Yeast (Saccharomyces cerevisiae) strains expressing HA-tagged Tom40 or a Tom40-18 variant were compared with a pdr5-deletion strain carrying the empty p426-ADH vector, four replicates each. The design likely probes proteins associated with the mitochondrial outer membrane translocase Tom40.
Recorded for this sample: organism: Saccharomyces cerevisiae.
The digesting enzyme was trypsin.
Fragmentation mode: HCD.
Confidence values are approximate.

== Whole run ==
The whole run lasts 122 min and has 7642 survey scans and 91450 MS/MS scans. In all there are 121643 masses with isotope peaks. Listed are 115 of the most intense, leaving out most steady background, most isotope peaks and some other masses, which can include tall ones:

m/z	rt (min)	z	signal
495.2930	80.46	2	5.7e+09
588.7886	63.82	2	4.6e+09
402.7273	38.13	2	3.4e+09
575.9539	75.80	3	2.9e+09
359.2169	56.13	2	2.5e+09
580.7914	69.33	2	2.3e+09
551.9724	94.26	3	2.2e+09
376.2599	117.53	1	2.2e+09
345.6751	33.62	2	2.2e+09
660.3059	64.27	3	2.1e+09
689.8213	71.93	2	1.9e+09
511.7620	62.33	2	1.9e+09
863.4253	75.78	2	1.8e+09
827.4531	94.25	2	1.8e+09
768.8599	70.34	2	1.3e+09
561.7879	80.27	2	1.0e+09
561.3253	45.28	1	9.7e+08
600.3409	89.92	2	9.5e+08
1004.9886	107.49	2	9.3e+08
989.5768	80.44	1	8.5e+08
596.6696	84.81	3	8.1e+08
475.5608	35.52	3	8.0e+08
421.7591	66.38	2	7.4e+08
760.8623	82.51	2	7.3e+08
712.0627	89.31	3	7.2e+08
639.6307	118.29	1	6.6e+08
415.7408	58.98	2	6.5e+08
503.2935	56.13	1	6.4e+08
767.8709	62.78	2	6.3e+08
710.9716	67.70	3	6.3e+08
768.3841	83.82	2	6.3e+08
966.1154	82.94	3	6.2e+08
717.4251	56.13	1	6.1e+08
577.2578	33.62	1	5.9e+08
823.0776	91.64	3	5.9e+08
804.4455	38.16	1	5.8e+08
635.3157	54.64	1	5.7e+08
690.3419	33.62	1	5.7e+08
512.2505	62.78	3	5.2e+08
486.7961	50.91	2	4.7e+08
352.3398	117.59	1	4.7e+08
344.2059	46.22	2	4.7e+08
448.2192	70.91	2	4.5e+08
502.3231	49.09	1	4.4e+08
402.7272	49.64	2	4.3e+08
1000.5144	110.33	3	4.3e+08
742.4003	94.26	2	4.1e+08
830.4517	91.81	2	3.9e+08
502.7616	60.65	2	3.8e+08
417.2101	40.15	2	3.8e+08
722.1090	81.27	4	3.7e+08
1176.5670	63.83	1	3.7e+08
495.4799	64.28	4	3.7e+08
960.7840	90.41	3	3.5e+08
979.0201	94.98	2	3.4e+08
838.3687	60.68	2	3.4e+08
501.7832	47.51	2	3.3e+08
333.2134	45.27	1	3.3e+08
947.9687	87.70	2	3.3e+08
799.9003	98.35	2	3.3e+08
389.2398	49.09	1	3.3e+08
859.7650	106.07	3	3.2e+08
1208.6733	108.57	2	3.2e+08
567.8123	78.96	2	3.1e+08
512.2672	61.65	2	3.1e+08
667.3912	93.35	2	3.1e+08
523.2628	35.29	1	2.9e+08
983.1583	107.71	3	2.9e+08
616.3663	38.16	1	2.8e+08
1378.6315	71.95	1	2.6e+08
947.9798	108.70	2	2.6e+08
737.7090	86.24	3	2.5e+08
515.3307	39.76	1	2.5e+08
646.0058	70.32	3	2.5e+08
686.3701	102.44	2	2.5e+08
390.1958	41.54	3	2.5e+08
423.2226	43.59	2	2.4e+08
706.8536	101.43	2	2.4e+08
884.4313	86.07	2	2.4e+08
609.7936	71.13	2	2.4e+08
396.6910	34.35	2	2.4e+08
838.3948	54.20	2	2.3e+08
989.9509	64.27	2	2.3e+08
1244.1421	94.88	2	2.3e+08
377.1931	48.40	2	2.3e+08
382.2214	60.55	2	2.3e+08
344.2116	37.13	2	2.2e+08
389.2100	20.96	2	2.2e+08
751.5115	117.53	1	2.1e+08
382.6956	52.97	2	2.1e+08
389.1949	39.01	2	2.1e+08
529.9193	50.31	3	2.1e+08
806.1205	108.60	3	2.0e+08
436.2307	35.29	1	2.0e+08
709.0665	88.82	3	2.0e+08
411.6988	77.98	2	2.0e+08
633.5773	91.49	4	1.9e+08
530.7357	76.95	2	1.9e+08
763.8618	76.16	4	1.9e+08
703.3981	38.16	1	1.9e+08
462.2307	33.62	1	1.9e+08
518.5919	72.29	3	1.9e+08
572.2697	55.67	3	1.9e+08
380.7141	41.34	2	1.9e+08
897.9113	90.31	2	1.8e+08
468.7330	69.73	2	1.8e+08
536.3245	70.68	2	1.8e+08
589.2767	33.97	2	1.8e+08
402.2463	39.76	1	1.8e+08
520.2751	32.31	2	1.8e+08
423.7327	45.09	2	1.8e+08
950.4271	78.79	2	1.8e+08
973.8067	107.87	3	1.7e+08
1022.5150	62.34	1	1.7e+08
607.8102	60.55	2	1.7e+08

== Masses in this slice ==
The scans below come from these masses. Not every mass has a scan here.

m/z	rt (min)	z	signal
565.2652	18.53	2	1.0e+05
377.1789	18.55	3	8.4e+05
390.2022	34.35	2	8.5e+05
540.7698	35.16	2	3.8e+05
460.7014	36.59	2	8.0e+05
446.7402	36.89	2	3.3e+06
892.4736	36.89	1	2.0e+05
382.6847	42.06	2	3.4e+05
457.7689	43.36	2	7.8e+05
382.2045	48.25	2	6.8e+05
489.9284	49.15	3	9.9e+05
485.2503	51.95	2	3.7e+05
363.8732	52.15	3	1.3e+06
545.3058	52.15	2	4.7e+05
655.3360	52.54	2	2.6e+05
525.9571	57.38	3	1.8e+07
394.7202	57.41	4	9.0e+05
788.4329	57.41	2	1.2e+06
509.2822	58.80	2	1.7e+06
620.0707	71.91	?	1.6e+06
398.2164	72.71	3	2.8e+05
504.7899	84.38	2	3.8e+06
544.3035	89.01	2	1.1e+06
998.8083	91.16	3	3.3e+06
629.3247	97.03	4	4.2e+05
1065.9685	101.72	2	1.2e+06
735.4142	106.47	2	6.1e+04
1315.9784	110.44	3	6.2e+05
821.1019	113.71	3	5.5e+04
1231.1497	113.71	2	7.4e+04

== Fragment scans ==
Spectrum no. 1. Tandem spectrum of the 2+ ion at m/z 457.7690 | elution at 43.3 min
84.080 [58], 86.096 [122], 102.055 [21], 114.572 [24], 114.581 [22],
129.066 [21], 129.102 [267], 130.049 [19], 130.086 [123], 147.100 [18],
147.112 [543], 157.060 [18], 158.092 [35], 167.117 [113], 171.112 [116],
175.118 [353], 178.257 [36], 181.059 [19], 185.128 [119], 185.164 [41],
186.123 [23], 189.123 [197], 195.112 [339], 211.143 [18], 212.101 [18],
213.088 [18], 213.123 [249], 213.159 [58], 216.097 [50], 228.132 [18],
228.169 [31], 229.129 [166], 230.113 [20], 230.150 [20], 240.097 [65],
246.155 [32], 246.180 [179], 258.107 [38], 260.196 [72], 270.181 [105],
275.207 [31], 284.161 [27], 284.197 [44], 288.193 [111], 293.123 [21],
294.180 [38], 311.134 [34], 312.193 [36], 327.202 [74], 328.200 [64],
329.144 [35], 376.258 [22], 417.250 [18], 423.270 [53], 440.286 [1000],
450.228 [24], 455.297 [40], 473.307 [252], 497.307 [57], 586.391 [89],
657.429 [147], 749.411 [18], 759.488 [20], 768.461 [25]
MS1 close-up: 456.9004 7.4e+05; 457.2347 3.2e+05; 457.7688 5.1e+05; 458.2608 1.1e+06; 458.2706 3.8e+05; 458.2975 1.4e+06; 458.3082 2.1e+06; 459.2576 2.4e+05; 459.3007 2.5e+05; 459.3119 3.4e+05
Identified fragments: 147.11 (y1) | 275.21 (y2) | 376.26 (y3) | 473.31 (y4) | 586.39 (y5) | 657.43 (y6) | 157.06 (b1) | 258.11 (b2) | 329.14 (b3) | 129.10 (y1-H2O) | 130.09 (y1-NH3) | 455.30 (y4-H2O) | 240.10 (b2-H2O) | 311.13 (b3-H2O) | 129.07 (a1) | 230.11 (a2) | 294.18 (internal IPT-H2O) | 312.19 (internal IPT) | 327.20 (internal PTK) | 440.29 (internal IPTK) | 84.08 (immonium K-NH3) | 86.10 (immonium L/I)
Match: (ac)-NTAIPTKK
Probability correct: 90%

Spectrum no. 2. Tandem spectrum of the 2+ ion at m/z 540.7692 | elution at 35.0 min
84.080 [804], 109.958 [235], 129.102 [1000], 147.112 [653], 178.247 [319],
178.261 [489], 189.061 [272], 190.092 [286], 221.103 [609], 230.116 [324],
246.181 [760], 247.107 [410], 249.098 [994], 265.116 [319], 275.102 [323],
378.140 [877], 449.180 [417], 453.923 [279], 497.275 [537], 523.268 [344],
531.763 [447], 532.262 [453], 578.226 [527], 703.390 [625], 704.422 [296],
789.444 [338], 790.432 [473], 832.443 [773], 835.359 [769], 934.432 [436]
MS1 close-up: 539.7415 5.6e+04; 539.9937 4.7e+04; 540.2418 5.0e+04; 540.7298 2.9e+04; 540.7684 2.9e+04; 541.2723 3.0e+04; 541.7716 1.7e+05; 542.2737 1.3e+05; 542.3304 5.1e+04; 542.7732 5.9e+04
Identified fragments: 147.11 (y1) | 246.18 (y2) | 703.39 (y6) | 832.44 (y7) | 249.10 (b2) | 378.14 (b3) | 449.18 (b4) | 578.23 (b5) | 835.36 (b7) | 934.43 (b8) | 129.10 (y1-H2O) | 221.10 (a2) | 531.76 (p-H2O^2+) | 532.26 (p-NH3^2+) | 84.08 (immonium K-NH3)
Match: (pyro)-QHEAEKEVK
Probability correct: 99%

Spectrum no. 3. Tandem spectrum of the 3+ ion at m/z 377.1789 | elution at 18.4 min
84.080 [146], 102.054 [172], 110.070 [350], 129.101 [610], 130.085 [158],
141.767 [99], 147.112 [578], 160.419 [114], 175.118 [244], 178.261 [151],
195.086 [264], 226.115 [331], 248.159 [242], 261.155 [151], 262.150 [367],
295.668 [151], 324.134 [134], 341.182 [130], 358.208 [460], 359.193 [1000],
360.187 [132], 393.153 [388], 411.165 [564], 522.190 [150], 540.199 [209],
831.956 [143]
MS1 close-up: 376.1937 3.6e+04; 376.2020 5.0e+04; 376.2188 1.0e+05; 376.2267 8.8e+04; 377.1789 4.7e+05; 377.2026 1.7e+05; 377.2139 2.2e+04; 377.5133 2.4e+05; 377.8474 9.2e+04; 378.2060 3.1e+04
Identified fragments: 147.11 (y1) | 261.16 (y2) | 295.67 (y5^2+) | 360.19 (y6^2+) | 195.09 (b2) | 324.13 (b3) | 411.17 (b4) | 540.20 (b5) | 129.10 (y1-H2O) | 130.09 (y1-NH3) | 393.15 (b4-H2O) | 522.19 (b5-H2O) | 84.08 (immonium K-NH3) | 102.05 (immonium E) | 110.07 (immonium H)
Match: HGESESNKNK
Probability correct: 99%

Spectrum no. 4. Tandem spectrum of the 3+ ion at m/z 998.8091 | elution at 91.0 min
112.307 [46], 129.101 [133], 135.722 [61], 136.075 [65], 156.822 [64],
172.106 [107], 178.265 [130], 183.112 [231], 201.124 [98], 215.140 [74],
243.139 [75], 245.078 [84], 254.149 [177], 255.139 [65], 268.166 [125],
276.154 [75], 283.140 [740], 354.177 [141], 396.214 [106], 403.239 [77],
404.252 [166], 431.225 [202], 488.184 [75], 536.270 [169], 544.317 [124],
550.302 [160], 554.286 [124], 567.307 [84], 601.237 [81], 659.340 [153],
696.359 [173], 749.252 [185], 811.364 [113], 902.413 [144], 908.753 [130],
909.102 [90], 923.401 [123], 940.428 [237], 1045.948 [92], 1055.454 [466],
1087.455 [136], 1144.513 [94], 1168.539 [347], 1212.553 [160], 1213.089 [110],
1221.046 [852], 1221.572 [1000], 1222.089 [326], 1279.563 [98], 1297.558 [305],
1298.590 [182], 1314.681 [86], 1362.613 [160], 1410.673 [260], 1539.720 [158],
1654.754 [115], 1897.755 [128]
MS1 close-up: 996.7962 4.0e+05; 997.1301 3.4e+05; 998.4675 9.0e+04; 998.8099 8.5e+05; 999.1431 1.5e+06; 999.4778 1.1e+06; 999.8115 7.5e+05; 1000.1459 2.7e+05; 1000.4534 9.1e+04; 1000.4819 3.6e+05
Identified fragments: 276.15 (y2) | 404.25 (y3) | 567.31 (y4) | 696.36 (y5) | 940.43 (y7) | 1055.45 (y8) | 1168.54 (y9) | 1297.56 (y10) | 1410.67 (y11) | 1539.72 (y12) | 1654.75 (y13) | 1221.05 (y20^2+) | 201.12 (b2) | 554.29 (b6) | 923.40 (y7-NH3) | 1279.56 (y10-H2O) | 1212.55 (y20-NH3^2+) | 183.11 (b2-H2O) | 254.15 (b3-H2O) | 245.08 (internal DE) | 268.17 (internal PGL) | 283.14 (internal PGQ) | 354.18 (internal APGQ) | 544.32 (internal PGLYI) | 550.30 (internal PGQPGL) | 659.34 (internal PGLYID) | 136.08 (immonium Y)
Match: LSAPGQPGLYIDQDELEIDEDEYKEK
Probability correct: 99%

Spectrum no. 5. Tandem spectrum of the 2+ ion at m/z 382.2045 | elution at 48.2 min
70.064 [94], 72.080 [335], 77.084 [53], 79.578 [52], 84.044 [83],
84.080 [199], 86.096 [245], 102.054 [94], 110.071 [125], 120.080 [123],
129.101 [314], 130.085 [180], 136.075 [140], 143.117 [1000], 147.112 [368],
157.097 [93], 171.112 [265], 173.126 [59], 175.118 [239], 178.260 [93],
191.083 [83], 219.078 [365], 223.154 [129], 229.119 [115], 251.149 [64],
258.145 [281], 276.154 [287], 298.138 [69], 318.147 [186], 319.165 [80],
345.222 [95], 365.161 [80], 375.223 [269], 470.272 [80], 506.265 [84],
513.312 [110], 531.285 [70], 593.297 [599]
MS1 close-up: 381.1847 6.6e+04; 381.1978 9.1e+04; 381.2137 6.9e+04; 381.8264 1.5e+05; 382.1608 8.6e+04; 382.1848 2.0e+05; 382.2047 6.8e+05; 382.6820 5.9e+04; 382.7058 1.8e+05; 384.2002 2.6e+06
Identified fragments: 147.11 (y1) | 276.15 (y2) | 375.22 (y3) | 506.27 (y4) | 593.30 (y5) | 171.11 (b2) | 258.15 (b3) | 129.10 (y1-H2O) | 130.09 (y1-NH3) | 143.12 (a2) | 191.08 (internal SM-CO) | 219.08 (internal SM) | 229.12 (internal VE) | 318.15 (internal VSM) | 72.08 (immonium V) | 84.04 (immonium E-H2O) | 84.08 (immonium K-NH3) | 102.05 (immonium E)
Match: AVSMVEK
Probability correct: 95%

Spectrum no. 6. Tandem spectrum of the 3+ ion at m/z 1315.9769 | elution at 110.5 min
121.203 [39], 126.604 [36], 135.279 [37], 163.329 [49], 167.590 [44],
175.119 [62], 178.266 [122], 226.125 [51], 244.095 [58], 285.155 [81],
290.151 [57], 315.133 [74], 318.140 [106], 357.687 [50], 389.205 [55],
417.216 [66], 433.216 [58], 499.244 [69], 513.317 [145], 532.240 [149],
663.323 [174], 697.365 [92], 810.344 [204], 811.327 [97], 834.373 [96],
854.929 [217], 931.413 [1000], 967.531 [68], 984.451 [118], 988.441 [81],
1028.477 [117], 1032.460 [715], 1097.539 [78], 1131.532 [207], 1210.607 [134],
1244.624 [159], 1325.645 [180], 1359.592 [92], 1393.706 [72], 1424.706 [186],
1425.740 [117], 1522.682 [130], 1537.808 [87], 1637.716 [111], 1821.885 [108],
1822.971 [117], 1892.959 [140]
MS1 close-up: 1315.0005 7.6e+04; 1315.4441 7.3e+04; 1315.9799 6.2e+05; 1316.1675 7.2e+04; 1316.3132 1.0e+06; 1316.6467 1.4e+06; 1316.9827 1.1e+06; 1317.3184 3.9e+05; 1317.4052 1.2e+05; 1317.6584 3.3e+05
Identified fragments: 175.12 (y1) | 834.37 (y7) | 931.41 (y8) | 1032.46 (y9) | 1131.53 (y10) | 1244.62 (y11) | 1522.68 (y13) | 1637.72 (y14) | 244.10 (b2) | 315.13 (b3) | 984.45 (b9) | 1097.54 (b10) | 1210.61 (b11) | 1325.65 (b12) | 663.32 (b12^2+) | 1424.71 (b13) | 1537.81 (b14) | 854.93 (b16^2+) | 1892.96 (b18) | 1821.89 (b34^2+) | 285.16 (internal LNG) | 417.22 (internal PGYV) | 532.24 (internal PGYVD)
Match: DQALSNAHFLLDVLNGIAPGYVDYDLVTPGNTEEER
Probability correct: 99%

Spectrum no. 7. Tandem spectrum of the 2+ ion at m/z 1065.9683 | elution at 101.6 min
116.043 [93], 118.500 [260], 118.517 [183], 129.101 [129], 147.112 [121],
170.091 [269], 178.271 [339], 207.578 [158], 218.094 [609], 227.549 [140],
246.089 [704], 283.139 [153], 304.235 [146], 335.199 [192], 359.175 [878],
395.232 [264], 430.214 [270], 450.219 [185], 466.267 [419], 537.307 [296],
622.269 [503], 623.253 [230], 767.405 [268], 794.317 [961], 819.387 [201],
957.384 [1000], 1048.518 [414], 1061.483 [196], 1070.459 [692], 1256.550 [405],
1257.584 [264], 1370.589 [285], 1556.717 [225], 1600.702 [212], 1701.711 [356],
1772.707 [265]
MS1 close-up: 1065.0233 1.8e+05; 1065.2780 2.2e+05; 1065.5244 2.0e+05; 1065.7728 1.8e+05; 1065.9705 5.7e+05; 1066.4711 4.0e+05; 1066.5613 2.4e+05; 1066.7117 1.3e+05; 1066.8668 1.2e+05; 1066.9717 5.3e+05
Identified fragments: 147.11 (y1) | 335.20 (y3) | 450.22 (y4) | 622.27 (y6) | 794.32 (y8) | 957.38 (y9) | 1070.46 (y10) | 1256.55 (y11) | 1370.59 (y12) | 1600.70 (y14) | 1701.71 (y15) | 246.09 (b2) | 359.18 (b3) | 430.21 (b4) | 1061.48 (b9) | 129.10 (y1-H2O) | 218.09 (a2)
Match: NMLATTENWLYGDGDDSTK
Probability correct: 99%

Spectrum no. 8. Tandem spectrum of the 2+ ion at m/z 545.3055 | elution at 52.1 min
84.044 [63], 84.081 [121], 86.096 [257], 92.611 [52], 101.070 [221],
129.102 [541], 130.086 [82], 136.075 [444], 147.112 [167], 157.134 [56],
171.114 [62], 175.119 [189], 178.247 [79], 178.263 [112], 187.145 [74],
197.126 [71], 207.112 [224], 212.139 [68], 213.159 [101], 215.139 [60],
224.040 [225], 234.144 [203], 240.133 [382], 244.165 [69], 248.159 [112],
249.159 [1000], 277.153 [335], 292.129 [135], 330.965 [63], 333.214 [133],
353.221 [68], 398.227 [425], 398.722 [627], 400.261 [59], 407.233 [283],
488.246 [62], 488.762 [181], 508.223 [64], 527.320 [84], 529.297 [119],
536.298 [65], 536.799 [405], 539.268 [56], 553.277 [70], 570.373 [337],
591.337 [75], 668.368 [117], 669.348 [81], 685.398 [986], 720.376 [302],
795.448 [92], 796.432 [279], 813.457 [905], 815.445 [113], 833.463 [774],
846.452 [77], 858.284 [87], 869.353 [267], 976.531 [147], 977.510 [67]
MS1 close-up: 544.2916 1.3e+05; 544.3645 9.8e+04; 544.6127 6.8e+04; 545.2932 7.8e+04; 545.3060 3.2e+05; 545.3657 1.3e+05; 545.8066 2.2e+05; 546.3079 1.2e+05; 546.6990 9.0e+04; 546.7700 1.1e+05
Identified fragments: 147.11 (y1) | 244.17 (y2) | 400.26 (y3) | 570.37 (y5) | 685.40 (y6) | 813.46 (y7) | 407.23 (y7^2+) | 976.53 (y8) | 488.76 (y8^2+) | 277.15 (b2) | 846.45 (b7) | 129.10 (y1-H2O) | 130.09 (y1-NH3) | 668.37 (y6-NH3) | 796.43 (y7-NH3) | 398.72 (y7-NH3^2+) | 249.16 (a2) | 536.30 (p-H2O^2+) | 536.80 (p-NH3^2+) | 171.11 (internal GI) | 292.13 (internal YQ) | 84.04 (immonium Q-NH3) | 84.08 (immonium K-NH3) | 86.10 (immonium L/I) | 101.07 (immonium Q) | 136.08 (immonium Y)
Match: LYQN(deam)GIRPK
Probability correct: 99%

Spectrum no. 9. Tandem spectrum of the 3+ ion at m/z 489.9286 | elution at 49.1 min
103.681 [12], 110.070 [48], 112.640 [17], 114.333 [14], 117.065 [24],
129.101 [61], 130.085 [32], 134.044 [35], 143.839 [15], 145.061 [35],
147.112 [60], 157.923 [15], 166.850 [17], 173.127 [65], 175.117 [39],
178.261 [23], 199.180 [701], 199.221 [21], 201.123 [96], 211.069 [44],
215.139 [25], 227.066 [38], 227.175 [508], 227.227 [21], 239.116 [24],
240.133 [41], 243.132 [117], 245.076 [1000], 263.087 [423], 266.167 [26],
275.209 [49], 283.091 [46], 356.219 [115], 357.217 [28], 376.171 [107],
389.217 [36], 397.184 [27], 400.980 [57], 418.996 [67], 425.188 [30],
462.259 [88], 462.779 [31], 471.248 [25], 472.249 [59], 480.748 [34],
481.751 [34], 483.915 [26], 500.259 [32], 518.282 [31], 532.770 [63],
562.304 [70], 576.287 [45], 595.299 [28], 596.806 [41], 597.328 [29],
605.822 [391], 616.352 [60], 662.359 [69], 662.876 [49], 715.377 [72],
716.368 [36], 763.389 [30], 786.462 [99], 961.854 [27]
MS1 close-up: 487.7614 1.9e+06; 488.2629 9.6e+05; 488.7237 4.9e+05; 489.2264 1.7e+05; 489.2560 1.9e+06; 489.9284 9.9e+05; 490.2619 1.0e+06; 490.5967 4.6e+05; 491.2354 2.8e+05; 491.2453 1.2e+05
Identified fragments: 147.11 (y1) | 275.21 (y2) | 616.35 (y5) | 786.46 (y7) | 462.26 (y8^2+) | 562.30 (y10^2+) | 605.82 (y11^2+) | 662.36 (y12^2+) | 145.06 (b2) | 129.10 (y1-H2O) | 130.09 (y1-NH3) | 518.28 (y9-NH3^2+) | 596.81 (y11-H2O^2+) | 240.13 (b3-H2O) | 117.07 (a2) | 110.07 (immonium H)
Match: GSISAEHGIGFHKK
Probability correct: 99%

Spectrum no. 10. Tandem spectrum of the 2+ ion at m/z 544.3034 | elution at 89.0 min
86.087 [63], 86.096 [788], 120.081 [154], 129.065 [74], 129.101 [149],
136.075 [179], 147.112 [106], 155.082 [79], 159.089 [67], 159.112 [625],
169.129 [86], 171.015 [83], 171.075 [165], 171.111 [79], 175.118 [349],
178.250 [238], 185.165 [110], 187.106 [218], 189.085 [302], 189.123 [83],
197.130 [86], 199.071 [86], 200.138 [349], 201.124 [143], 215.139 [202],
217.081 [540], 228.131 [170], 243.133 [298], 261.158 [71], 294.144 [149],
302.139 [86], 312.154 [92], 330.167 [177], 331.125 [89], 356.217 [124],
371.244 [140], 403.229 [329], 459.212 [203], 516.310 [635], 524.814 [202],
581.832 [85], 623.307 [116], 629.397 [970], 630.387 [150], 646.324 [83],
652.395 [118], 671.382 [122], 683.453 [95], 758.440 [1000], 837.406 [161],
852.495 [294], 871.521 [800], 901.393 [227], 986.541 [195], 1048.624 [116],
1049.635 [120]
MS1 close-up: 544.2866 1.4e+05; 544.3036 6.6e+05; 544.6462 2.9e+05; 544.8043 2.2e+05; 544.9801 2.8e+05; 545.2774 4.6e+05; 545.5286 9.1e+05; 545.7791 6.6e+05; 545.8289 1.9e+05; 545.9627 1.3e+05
Identified fragments: 175.12 (y1) | 403.23 (y3) | 516.31 (y4) | 629.40 (y5) | 758.44 (y6) | 871.52 (y7) | 986.54 (y8) | 217.08 (b2) | 330.17 (b3) | 459.21 (b4) | 199.07 (b2-H2O) | 312.15 (b3-H2O) | 189.09 (a2) | 215.14 (internal LE-CO) | 243.13 (internal LE) | 356.22 (internal LEL) | 86.10 (immonium L/I)
Match: TDLELLVER
Probability correct: 99%

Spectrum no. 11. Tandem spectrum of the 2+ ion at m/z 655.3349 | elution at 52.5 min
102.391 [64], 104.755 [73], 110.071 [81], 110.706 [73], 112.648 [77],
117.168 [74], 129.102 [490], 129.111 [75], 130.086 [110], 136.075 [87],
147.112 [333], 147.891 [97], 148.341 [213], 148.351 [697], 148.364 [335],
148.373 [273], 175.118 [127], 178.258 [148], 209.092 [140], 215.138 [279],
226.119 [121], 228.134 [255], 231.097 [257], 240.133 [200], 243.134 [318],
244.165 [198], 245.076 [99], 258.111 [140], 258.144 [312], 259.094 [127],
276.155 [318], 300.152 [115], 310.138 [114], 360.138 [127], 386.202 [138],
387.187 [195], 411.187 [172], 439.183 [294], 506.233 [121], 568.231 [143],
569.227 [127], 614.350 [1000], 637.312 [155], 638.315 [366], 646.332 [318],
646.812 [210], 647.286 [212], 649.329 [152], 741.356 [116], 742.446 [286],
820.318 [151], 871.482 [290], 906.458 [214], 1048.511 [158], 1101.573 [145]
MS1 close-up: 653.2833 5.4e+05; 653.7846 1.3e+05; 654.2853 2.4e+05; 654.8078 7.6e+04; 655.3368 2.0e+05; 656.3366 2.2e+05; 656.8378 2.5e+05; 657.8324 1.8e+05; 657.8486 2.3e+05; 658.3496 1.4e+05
Identified fragments: 147.11 (y1) | 276.16 (y2) | 614.35 (y5) | 742.45 (y6) | 871.48 (y7) | 1101.57 (y9) | 209.09 (b2) | 310.14 (b3) | 439.18 (b4) | 568.23 (b5) | 906.46 (b8) | 129.10 (y1-H2O) | 130.09 (y1-NH3) | 258.14 (y2-H2O) | 386.20 (y3-H2O) | 387.19 (y3-NH3) | 411.19 (a4) | 646.33 (p-H2O^2+) | 646.81 (p-NH3^2+) | 360.14 (internal TEE)
Match: (pyro)-QPTEEKPIQEK
Probability correct: 99%

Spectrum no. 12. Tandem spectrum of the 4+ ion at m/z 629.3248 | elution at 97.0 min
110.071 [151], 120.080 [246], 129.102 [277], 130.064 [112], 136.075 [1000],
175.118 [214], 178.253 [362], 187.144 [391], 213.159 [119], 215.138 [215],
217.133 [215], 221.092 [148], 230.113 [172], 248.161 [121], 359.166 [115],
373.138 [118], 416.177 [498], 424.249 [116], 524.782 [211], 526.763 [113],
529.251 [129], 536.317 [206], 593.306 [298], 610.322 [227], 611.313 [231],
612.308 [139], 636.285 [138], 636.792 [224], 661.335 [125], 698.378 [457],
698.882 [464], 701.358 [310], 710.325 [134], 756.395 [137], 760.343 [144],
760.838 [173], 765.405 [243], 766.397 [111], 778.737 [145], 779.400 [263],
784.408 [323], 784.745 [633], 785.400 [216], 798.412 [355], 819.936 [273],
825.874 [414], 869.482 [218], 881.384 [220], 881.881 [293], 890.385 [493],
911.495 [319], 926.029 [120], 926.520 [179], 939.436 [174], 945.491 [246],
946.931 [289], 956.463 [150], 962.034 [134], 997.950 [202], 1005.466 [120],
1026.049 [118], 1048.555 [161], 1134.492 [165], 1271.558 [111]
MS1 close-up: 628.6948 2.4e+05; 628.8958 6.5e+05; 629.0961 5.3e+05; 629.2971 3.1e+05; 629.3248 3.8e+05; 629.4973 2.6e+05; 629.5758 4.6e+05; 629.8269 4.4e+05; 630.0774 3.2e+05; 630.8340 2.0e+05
Identified fragments: 175.12 (y1) | 536.32 (y4) | 798.41 (y6) | 911.50 (y7) | 1048.56 (y8) | 524.78 (y8^2+) | 593.31 (y9^2+) | 698.38 (y11^2+) | 819.94 (y13^2+) | 869.48 (y14^2+) | 1026.05 (y17^2+) | 765.41 (y19^3+) | 784.41 (y20^3+) | 221.09 (b2) | 373.14 (internal NEE) | 110.07 (immonium H) | 120.08 (immonium F) | 136.08 (immonium Y) | 698.88 (y11^2+ isotope) | 784.75 (y20^3+ isotope)
Match: YGNEEALVKDPIHHLFDVYVR
Probability correct: 99%

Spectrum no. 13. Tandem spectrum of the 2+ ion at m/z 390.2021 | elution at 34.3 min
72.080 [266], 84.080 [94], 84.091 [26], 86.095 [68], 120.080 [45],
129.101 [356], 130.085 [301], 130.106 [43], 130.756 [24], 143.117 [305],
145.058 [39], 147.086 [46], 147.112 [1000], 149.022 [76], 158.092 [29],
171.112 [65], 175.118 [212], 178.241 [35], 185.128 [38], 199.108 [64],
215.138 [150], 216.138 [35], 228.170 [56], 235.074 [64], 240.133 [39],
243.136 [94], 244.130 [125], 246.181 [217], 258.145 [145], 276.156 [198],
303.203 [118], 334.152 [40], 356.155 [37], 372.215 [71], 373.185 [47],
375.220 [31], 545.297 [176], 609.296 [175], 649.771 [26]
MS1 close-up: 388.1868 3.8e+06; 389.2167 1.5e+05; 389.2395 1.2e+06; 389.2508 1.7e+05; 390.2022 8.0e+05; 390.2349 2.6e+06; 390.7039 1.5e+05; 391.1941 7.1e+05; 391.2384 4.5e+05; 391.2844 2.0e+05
Relative to scan 5, the neutral mass is about 16.00 Da heavier. The peaks in common include scan 5's b2, b3, y1, y2 and y3. Moved by the same mass: that scan's y5 to 609.30.
Identified fragments: 147.11 (y1) | 276.16 (y2) | 375.22 (y3) | 609.30 (y5) | 171.11 (b2) | 258.15 (b3) | 129.10 (y1-H2O) | 130.09 (y1-NH3) | 240.13 (b3-H2O) | 143.12 (a2) | 235.07 (internal SM(ox)) | 72.08 (immonium V) | 84.08 (immonium K-NH3) | 130.11 (y1-H2O isotope)
Match: AVSM(ox)VEK
Probability correct: 95%

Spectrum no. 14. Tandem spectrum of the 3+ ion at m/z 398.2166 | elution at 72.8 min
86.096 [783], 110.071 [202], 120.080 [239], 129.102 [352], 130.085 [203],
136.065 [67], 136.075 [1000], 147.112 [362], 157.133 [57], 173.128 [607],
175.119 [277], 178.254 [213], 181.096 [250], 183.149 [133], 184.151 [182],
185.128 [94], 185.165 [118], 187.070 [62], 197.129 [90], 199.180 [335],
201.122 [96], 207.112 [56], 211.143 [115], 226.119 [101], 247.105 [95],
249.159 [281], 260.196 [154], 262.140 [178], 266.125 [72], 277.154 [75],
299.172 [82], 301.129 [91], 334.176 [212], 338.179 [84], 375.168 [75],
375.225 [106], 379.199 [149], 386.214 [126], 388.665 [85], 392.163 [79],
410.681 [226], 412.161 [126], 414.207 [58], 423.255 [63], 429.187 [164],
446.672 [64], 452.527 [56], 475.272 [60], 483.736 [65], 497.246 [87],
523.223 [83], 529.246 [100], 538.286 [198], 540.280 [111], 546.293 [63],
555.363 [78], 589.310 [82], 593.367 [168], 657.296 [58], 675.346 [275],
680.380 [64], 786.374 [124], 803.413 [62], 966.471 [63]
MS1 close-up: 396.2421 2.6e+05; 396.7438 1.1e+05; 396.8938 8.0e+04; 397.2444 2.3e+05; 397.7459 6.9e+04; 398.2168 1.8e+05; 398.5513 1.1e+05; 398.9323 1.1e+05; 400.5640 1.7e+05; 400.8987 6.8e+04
Identified fragments: 147.11 (y1) | 262.14 (y2) | 375.23 (y3) | 538.29 (y4) | 675.35 (y5) | 338.18 (y5^2+) | 803.41 (y6) | 966.47 (y7) | 483.74 (y7^2+) | 540.28 (y8^2+) | 129.10 (y1-H2O) | 130.09 (y1-NH3) | 786.37 (y6-NH3) | 199.18 (a2) | 429.19 (internal YQH) | 86.10 (immonium L/I) | 110.07 (immonium H) | 136.08 (immonium Y)
Match: LLYQHYLDK
Probability correct: 99%

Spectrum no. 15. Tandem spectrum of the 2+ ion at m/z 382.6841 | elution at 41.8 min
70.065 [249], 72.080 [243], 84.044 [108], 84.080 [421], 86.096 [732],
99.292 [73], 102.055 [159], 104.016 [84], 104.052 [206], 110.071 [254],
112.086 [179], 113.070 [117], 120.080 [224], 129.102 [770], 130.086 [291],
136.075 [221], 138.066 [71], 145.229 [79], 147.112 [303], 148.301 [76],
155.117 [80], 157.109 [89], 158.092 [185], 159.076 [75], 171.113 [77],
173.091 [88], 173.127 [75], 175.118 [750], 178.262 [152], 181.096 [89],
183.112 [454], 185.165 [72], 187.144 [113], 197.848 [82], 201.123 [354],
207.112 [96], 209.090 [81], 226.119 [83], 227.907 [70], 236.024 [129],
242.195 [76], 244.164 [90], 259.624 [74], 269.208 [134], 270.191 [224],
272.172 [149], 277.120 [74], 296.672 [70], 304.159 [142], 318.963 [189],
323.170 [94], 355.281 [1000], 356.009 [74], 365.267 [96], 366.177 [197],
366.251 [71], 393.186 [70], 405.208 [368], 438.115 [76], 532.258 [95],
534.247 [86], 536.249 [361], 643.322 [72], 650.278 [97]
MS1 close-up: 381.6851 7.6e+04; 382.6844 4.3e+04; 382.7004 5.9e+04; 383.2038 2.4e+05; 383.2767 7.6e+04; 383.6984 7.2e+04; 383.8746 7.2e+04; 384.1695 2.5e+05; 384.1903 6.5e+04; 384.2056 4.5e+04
Identified fragments: -
Match: unknown

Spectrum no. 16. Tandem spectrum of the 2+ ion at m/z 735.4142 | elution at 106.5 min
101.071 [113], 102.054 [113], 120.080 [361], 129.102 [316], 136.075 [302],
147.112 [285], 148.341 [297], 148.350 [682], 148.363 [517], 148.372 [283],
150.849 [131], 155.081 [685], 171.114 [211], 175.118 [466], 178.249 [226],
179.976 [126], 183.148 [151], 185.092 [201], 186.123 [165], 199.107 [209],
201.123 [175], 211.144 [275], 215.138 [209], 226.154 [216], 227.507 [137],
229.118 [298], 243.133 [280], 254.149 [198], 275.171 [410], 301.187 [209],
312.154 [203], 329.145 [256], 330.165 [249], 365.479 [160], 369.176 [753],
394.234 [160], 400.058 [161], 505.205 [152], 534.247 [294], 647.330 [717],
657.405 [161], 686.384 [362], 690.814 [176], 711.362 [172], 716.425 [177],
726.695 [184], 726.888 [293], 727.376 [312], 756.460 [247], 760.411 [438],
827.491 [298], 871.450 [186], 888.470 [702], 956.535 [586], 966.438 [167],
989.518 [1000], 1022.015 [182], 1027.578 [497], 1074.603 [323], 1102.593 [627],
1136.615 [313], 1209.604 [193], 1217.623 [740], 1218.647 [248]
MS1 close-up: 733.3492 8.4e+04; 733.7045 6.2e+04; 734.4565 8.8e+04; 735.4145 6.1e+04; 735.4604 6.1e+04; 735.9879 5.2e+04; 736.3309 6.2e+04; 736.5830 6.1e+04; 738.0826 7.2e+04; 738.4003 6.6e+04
Identified fragments: 147.11 (y1) | 301.19 (y3) | 756.46 (y8) | 827.49 (y9) | 956.54 (y10) | 1027.58 (y11) | 229.12 (b2) | 330.17 (b3) | 129.10 (y1-H2O) | 226.15 (y2-H2O) | 312.15 (b3-H2O) | 201.12 (a2) | 102.05 (immonium E)
Match: VETLAEAVAATLGPK
Probability correct: 99%

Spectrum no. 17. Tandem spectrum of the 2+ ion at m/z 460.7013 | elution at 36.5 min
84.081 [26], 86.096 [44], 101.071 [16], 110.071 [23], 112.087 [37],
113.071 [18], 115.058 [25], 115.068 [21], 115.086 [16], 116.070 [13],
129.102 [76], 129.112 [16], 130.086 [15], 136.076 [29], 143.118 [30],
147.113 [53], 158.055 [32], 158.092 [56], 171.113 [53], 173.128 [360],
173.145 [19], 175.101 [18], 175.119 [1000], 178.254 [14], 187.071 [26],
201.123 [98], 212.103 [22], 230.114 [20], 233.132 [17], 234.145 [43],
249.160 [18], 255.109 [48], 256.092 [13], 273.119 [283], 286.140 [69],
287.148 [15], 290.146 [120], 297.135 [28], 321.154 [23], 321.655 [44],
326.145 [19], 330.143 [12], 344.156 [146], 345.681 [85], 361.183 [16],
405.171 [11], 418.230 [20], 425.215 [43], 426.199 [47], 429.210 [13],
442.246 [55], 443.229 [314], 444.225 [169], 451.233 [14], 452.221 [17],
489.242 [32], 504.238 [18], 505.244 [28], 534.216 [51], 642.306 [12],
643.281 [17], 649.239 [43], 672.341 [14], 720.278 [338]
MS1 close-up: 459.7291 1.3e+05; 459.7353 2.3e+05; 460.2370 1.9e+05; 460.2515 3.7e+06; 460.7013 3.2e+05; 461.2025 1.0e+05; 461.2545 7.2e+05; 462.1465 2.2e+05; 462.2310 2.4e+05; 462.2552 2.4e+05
Identified fragments: 175.12 (y1) | 290.15 (y2) | 405.17 (y3) | 534.22 (y4) | 649.24 (y5) | 720.28 (y6) | 201.12 (b2) | 158.09 (y1-NH3) | 273.12 (y2-NH3) | 173.13 (a2) | 143.12 (internal VA-CO) | 171.11 (internal VA) | 187.07 (internal AD) | 286.14 (internal VAD) | 112.09 (immonium R-NH3) | 129.11 (immonium R)
Match: TVADEDDR
Probability correct: 99%

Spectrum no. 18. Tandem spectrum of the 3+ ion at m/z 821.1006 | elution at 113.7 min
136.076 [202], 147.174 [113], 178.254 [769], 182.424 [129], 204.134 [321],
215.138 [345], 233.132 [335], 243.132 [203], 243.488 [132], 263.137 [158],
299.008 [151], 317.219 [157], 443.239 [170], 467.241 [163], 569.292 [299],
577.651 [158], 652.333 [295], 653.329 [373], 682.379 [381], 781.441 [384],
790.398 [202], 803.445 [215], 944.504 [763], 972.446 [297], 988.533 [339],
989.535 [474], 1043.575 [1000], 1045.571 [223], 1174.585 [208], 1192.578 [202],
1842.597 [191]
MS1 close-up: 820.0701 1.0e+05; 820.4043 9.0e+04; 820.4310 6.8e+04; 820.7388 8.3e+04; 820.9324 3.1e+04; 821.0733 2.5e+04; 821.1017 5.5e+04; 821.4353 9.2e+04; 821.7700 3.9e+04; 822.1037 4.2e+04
Identified fragments: 569.29 (y5) | 682.38 (y6) | 781.44 (y7) | 944.50 (y8) | 1043.58 (y9) | 790.40 (b7) | 233.13 (a2) | 215.14 (internal EL-CO) | 243.13 (internal EL) | 263.14 (internal VY) | 136.08 (immonium Y)
Match: M(ox)LSLLSELSSNNIVYVLSSFTK
Probability correct: 90%

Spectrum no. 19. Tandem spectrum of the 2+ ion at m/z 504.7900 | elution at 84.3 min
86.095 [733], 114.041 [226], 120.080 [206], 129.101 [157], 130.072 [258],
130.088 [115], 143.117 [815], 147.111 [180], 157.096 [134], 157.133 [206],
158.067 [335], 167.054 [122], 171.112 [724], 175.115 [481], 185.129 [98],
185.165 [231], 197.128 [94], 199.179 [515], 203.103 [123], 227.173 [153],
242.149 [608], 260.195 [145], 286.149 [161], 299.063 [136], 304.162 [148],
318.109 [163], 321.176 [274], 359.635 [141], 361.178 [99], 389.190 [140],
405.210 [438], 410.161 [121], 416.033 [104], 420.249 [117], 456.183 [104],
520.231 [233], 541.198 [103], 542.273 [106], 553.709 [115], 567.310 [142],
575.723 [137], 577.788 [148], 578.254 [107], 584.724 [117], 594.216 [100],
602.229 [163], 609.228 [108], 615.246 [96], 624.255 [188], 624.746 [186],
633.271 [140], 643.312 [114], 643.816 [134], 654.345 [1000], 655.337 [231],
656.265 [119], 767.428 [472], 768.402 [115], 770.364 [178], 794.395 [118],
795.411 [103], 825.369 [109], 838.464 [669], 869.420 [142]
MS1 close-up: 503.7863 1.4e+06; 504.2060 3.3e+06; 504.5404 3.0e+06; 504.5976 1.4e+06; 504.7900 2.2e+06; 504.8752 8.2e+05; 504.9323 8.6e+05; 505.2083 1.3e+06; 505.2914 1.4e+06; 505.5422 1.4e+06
Identified fragments: 147.11 (y1) | 321.18 (y3) | 420.25 (y4) | 567.31 (y5) | 654.35 (y6) | 767.43 (y7) | 838.46 (y8) | 171.11 (b2) | 242.15 (b3) | 129.10 (y1-H2O) | 130.09 (y1-NH3) | 143.12 (a2) | 157.13 (internal LA-CO) | 185.13 (internal LA) | 86.10 (immonium L/I) | 120.08 (immonium F)
Match: GLAISFVSSK
Probability correct: 99%

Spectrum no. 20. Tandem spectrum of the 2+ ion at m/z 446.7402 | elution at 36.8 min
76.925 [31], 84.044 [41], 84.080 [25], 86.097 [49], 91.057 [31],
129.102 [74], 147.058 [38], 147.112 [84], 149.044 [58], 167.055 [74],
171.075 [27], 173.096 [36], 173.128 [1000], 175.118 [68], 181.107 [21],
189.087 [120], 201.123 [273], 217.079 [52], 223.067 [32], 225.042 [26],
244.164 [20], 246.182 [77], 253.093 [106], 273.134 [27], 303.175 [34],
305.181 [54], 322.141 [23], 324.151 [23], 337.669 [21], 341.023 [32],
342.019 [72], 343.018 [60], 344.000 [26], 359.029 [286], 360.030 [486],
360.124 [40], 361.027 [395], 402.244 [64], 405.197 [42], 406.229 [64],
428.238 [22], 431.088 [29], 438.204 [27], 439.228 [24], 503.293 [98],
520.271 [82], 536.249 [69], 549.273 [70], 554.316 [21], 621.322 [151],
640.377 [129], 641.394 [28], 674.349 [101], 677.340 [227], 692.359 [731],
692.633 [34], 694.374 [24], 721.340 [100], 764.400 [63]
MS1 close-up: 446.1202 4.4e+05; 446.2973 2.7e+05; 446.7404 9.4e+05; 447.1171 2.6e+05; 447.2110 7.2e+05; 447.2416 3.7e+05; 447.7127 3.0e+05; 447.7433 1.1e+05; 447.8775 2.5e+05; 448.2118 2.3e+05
Identified fragments: 147.11 (y1) | 305.18 (y3) | 406.23 (y4) | 520.27 (y5) | 621.32 (y6) | 692.36 (y7) | 201.12 (b2) | 129.10 (y1-H2O) | 674.35 (y7-H2O) | 173.13 (a2) | 244.16 (a3) | 84.08 (immonium K-NH3) | 86.10 (immonium L/I)
Match: SIATNTGTK
Probability correct: 99%

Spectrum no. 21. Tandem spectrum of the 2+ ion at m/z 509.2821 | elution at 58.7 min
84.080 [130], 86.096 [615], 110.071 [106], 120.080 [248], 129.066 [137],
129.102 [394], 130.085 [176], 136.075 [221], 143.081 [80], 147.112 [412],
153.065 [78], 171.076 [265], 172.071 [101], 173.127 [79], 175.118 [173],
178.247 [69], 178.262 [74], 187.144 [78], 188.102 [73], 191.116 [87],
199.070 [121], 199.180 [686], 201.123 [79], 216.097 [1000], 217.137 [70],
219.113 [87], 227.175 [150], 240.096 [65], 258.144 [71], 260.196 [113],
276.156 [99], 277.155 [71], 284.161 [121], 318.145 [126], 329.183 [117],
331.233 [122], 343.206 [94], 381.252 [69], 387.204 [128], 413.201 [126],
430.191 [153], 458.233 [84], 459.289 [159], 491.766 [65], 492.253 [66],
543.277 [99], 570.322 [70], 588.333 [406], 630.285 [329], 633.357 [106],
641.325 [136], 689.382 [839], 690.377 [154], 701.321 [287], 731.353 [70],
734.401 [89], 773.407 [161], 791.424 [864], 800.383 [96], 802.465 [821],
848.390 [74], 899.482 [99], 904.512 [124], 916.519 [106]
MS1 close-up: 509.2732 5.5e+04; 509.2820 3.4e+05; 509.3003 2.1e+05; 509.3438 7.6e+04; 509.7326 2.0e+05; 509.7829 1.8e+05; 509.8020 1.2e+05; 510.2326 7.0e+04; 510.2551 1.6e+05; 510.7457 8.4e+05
Identified fragments: 147.11 (y1) | 260.20 (y2) | 331.23 (y3) | 459.29 (y4) | 588.33 (y5) | 689.38 (y6) | 802.47 (y7) | 216.10 (b2) | 329.18 (b3) | 129.10 (y1-H2O) | 130.09 (y1-NH3) | 570.32 (y5-H2O) | 899.48 (y8-NH3) | 199.07 (b2-NH3) | 413.20 (b4-NH3) | 188.10 (a2) | 430.19 (internal TEQA) | 84.08 (immonium K-NH3) | 86.10 (immonium L/I)
Match: TNLTEQAIK
Probability correct: 99%

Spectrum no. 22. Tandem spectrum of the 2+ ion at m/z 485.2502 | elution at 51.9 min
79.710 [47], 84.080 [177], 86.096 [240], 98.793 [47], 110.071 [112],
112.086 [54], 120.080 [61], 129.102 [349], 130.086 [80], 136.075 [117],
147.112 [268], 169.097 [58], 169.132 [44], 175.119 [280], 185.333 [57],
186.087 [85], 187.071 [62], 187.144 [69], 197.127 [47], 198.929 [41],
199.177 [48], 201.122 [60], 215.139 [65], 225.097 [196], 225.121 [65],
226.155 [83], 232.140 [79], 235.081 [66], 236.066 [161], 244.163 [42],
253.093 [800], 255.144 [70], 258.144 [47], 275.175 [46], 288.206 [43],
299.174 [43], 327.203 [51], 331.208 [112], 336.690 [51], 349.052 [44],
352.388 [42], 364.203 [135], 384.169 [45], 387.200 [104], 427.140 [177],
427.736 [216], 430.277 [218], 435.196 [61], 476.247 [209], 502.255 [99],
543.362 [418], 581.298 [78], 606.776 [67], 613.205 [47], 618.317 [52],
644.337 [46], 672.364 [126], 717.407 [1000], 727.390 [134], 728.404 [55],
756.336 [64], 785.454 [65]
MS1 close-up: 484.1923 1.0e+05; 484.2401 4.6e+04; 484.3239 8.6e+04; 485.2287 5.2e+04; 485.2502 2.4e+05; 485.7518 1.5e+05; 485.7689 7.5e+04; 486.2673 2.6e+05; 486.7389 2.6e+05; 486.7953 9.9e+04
Identified fragments: 175.12 (y1) | 232.14 (y2) | 331.21 (y3) | 430.28 (y4) | 543.36 (y5) | 717.41 (y6) | 427.74 (y7^2+) | 253.09 (b2) | 427.14 (b3) | 235.08 (b2-H2O) | 225.10 (a2) | 476.25 (p-H2O^2+) | 86.10 (immonium L/I) | 110.07 (immonium H) | 112.09 (immonium R-NH3)
Match: DHC[+71.0371]IVVGR
Probability correct: 90%

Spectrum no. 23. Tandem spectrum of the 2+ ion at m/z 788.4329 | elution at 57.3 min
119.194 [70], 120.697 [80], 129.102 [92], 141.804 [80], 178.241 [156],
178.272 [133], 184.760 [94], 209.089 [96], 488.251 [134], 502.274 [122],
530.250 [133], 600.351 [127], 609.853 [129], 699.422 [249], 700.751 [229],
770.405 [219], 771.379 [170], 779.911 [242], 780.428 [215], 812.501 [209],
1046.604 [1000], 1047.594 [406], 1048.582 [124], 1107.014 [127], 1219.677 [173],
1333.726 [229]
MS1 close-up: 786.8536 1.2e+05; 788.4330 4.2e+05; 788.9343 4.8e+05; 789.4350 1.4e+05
Identified fragments: 600.35 (y6) | 699.42 (y7) | 812.50 (y8) | 1046.60 (y10) | 609.85 (y12^2+) | 1333.73 (y13) | 530.25 (b5) | 779.91 (p-NH3^2+)
Match: NKDTAPHIVVATPGR
Probability correct: 90%

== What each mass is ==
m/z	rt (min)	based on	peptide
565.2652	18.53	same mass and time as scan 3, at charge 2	HGESESNKNK
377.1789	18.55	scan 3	HGESESNKNK
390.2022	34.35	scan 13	AVSM(ox)VEK
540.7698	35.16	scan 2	(pyro)-QHEAEKEVK
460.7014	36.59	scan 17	TVADEDDR
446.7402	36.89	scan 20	SIATNTGTK
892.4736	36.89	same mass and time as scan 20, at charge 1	SIATNTGTK
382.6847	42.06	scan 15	no label
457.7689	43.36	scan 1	(ac)-NTAIPTKK
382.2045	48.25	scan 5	AVSMVEK
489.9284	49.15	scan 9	GSISAEHGIGFHKK
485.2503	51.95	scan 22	DHC[+71.0371]IVVGR
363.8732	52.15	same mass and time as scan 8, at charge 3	LYQN(deam)GIRPK
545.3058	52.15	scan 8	LYQN(deam)GIRPK
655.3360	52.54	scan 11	(pyro)-QPTEEKPIQEK
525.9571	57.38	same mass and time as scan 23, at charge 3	NKDTAPHIVVATPGR
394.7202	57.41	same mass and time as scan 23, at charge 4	NKDTAPHIVVATPGR
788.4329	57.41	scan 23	NKDTAPHIVVATPGR
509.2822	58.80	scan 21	TNLTEQAIK
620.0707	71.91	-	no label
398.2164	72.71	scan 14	LLYQHYLDK
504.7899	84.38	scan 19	GLAISFVSSK
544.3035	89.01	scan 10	TDLELLVER
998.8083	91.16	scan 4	LSAPGQPGLYIDQDELEIDEDEYKEK
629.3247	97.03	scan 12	YGNEEALVKDPIHHLFDVYVR
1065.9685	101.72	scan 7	NMLATTENWLYGDGDDSTK
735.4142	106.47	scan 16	VETLAEAVAATLGPK
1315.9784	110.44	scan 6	DQALSNAHFLLDVLNGIAPGYVDYDLVTPGNTEEER
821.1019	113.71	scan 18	M(ox)LSLLSELSSNNIVYVLSSFTK
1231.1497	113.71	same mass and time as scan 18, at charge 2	M(ox)LSLLSELSSNNIVYVLSSFTK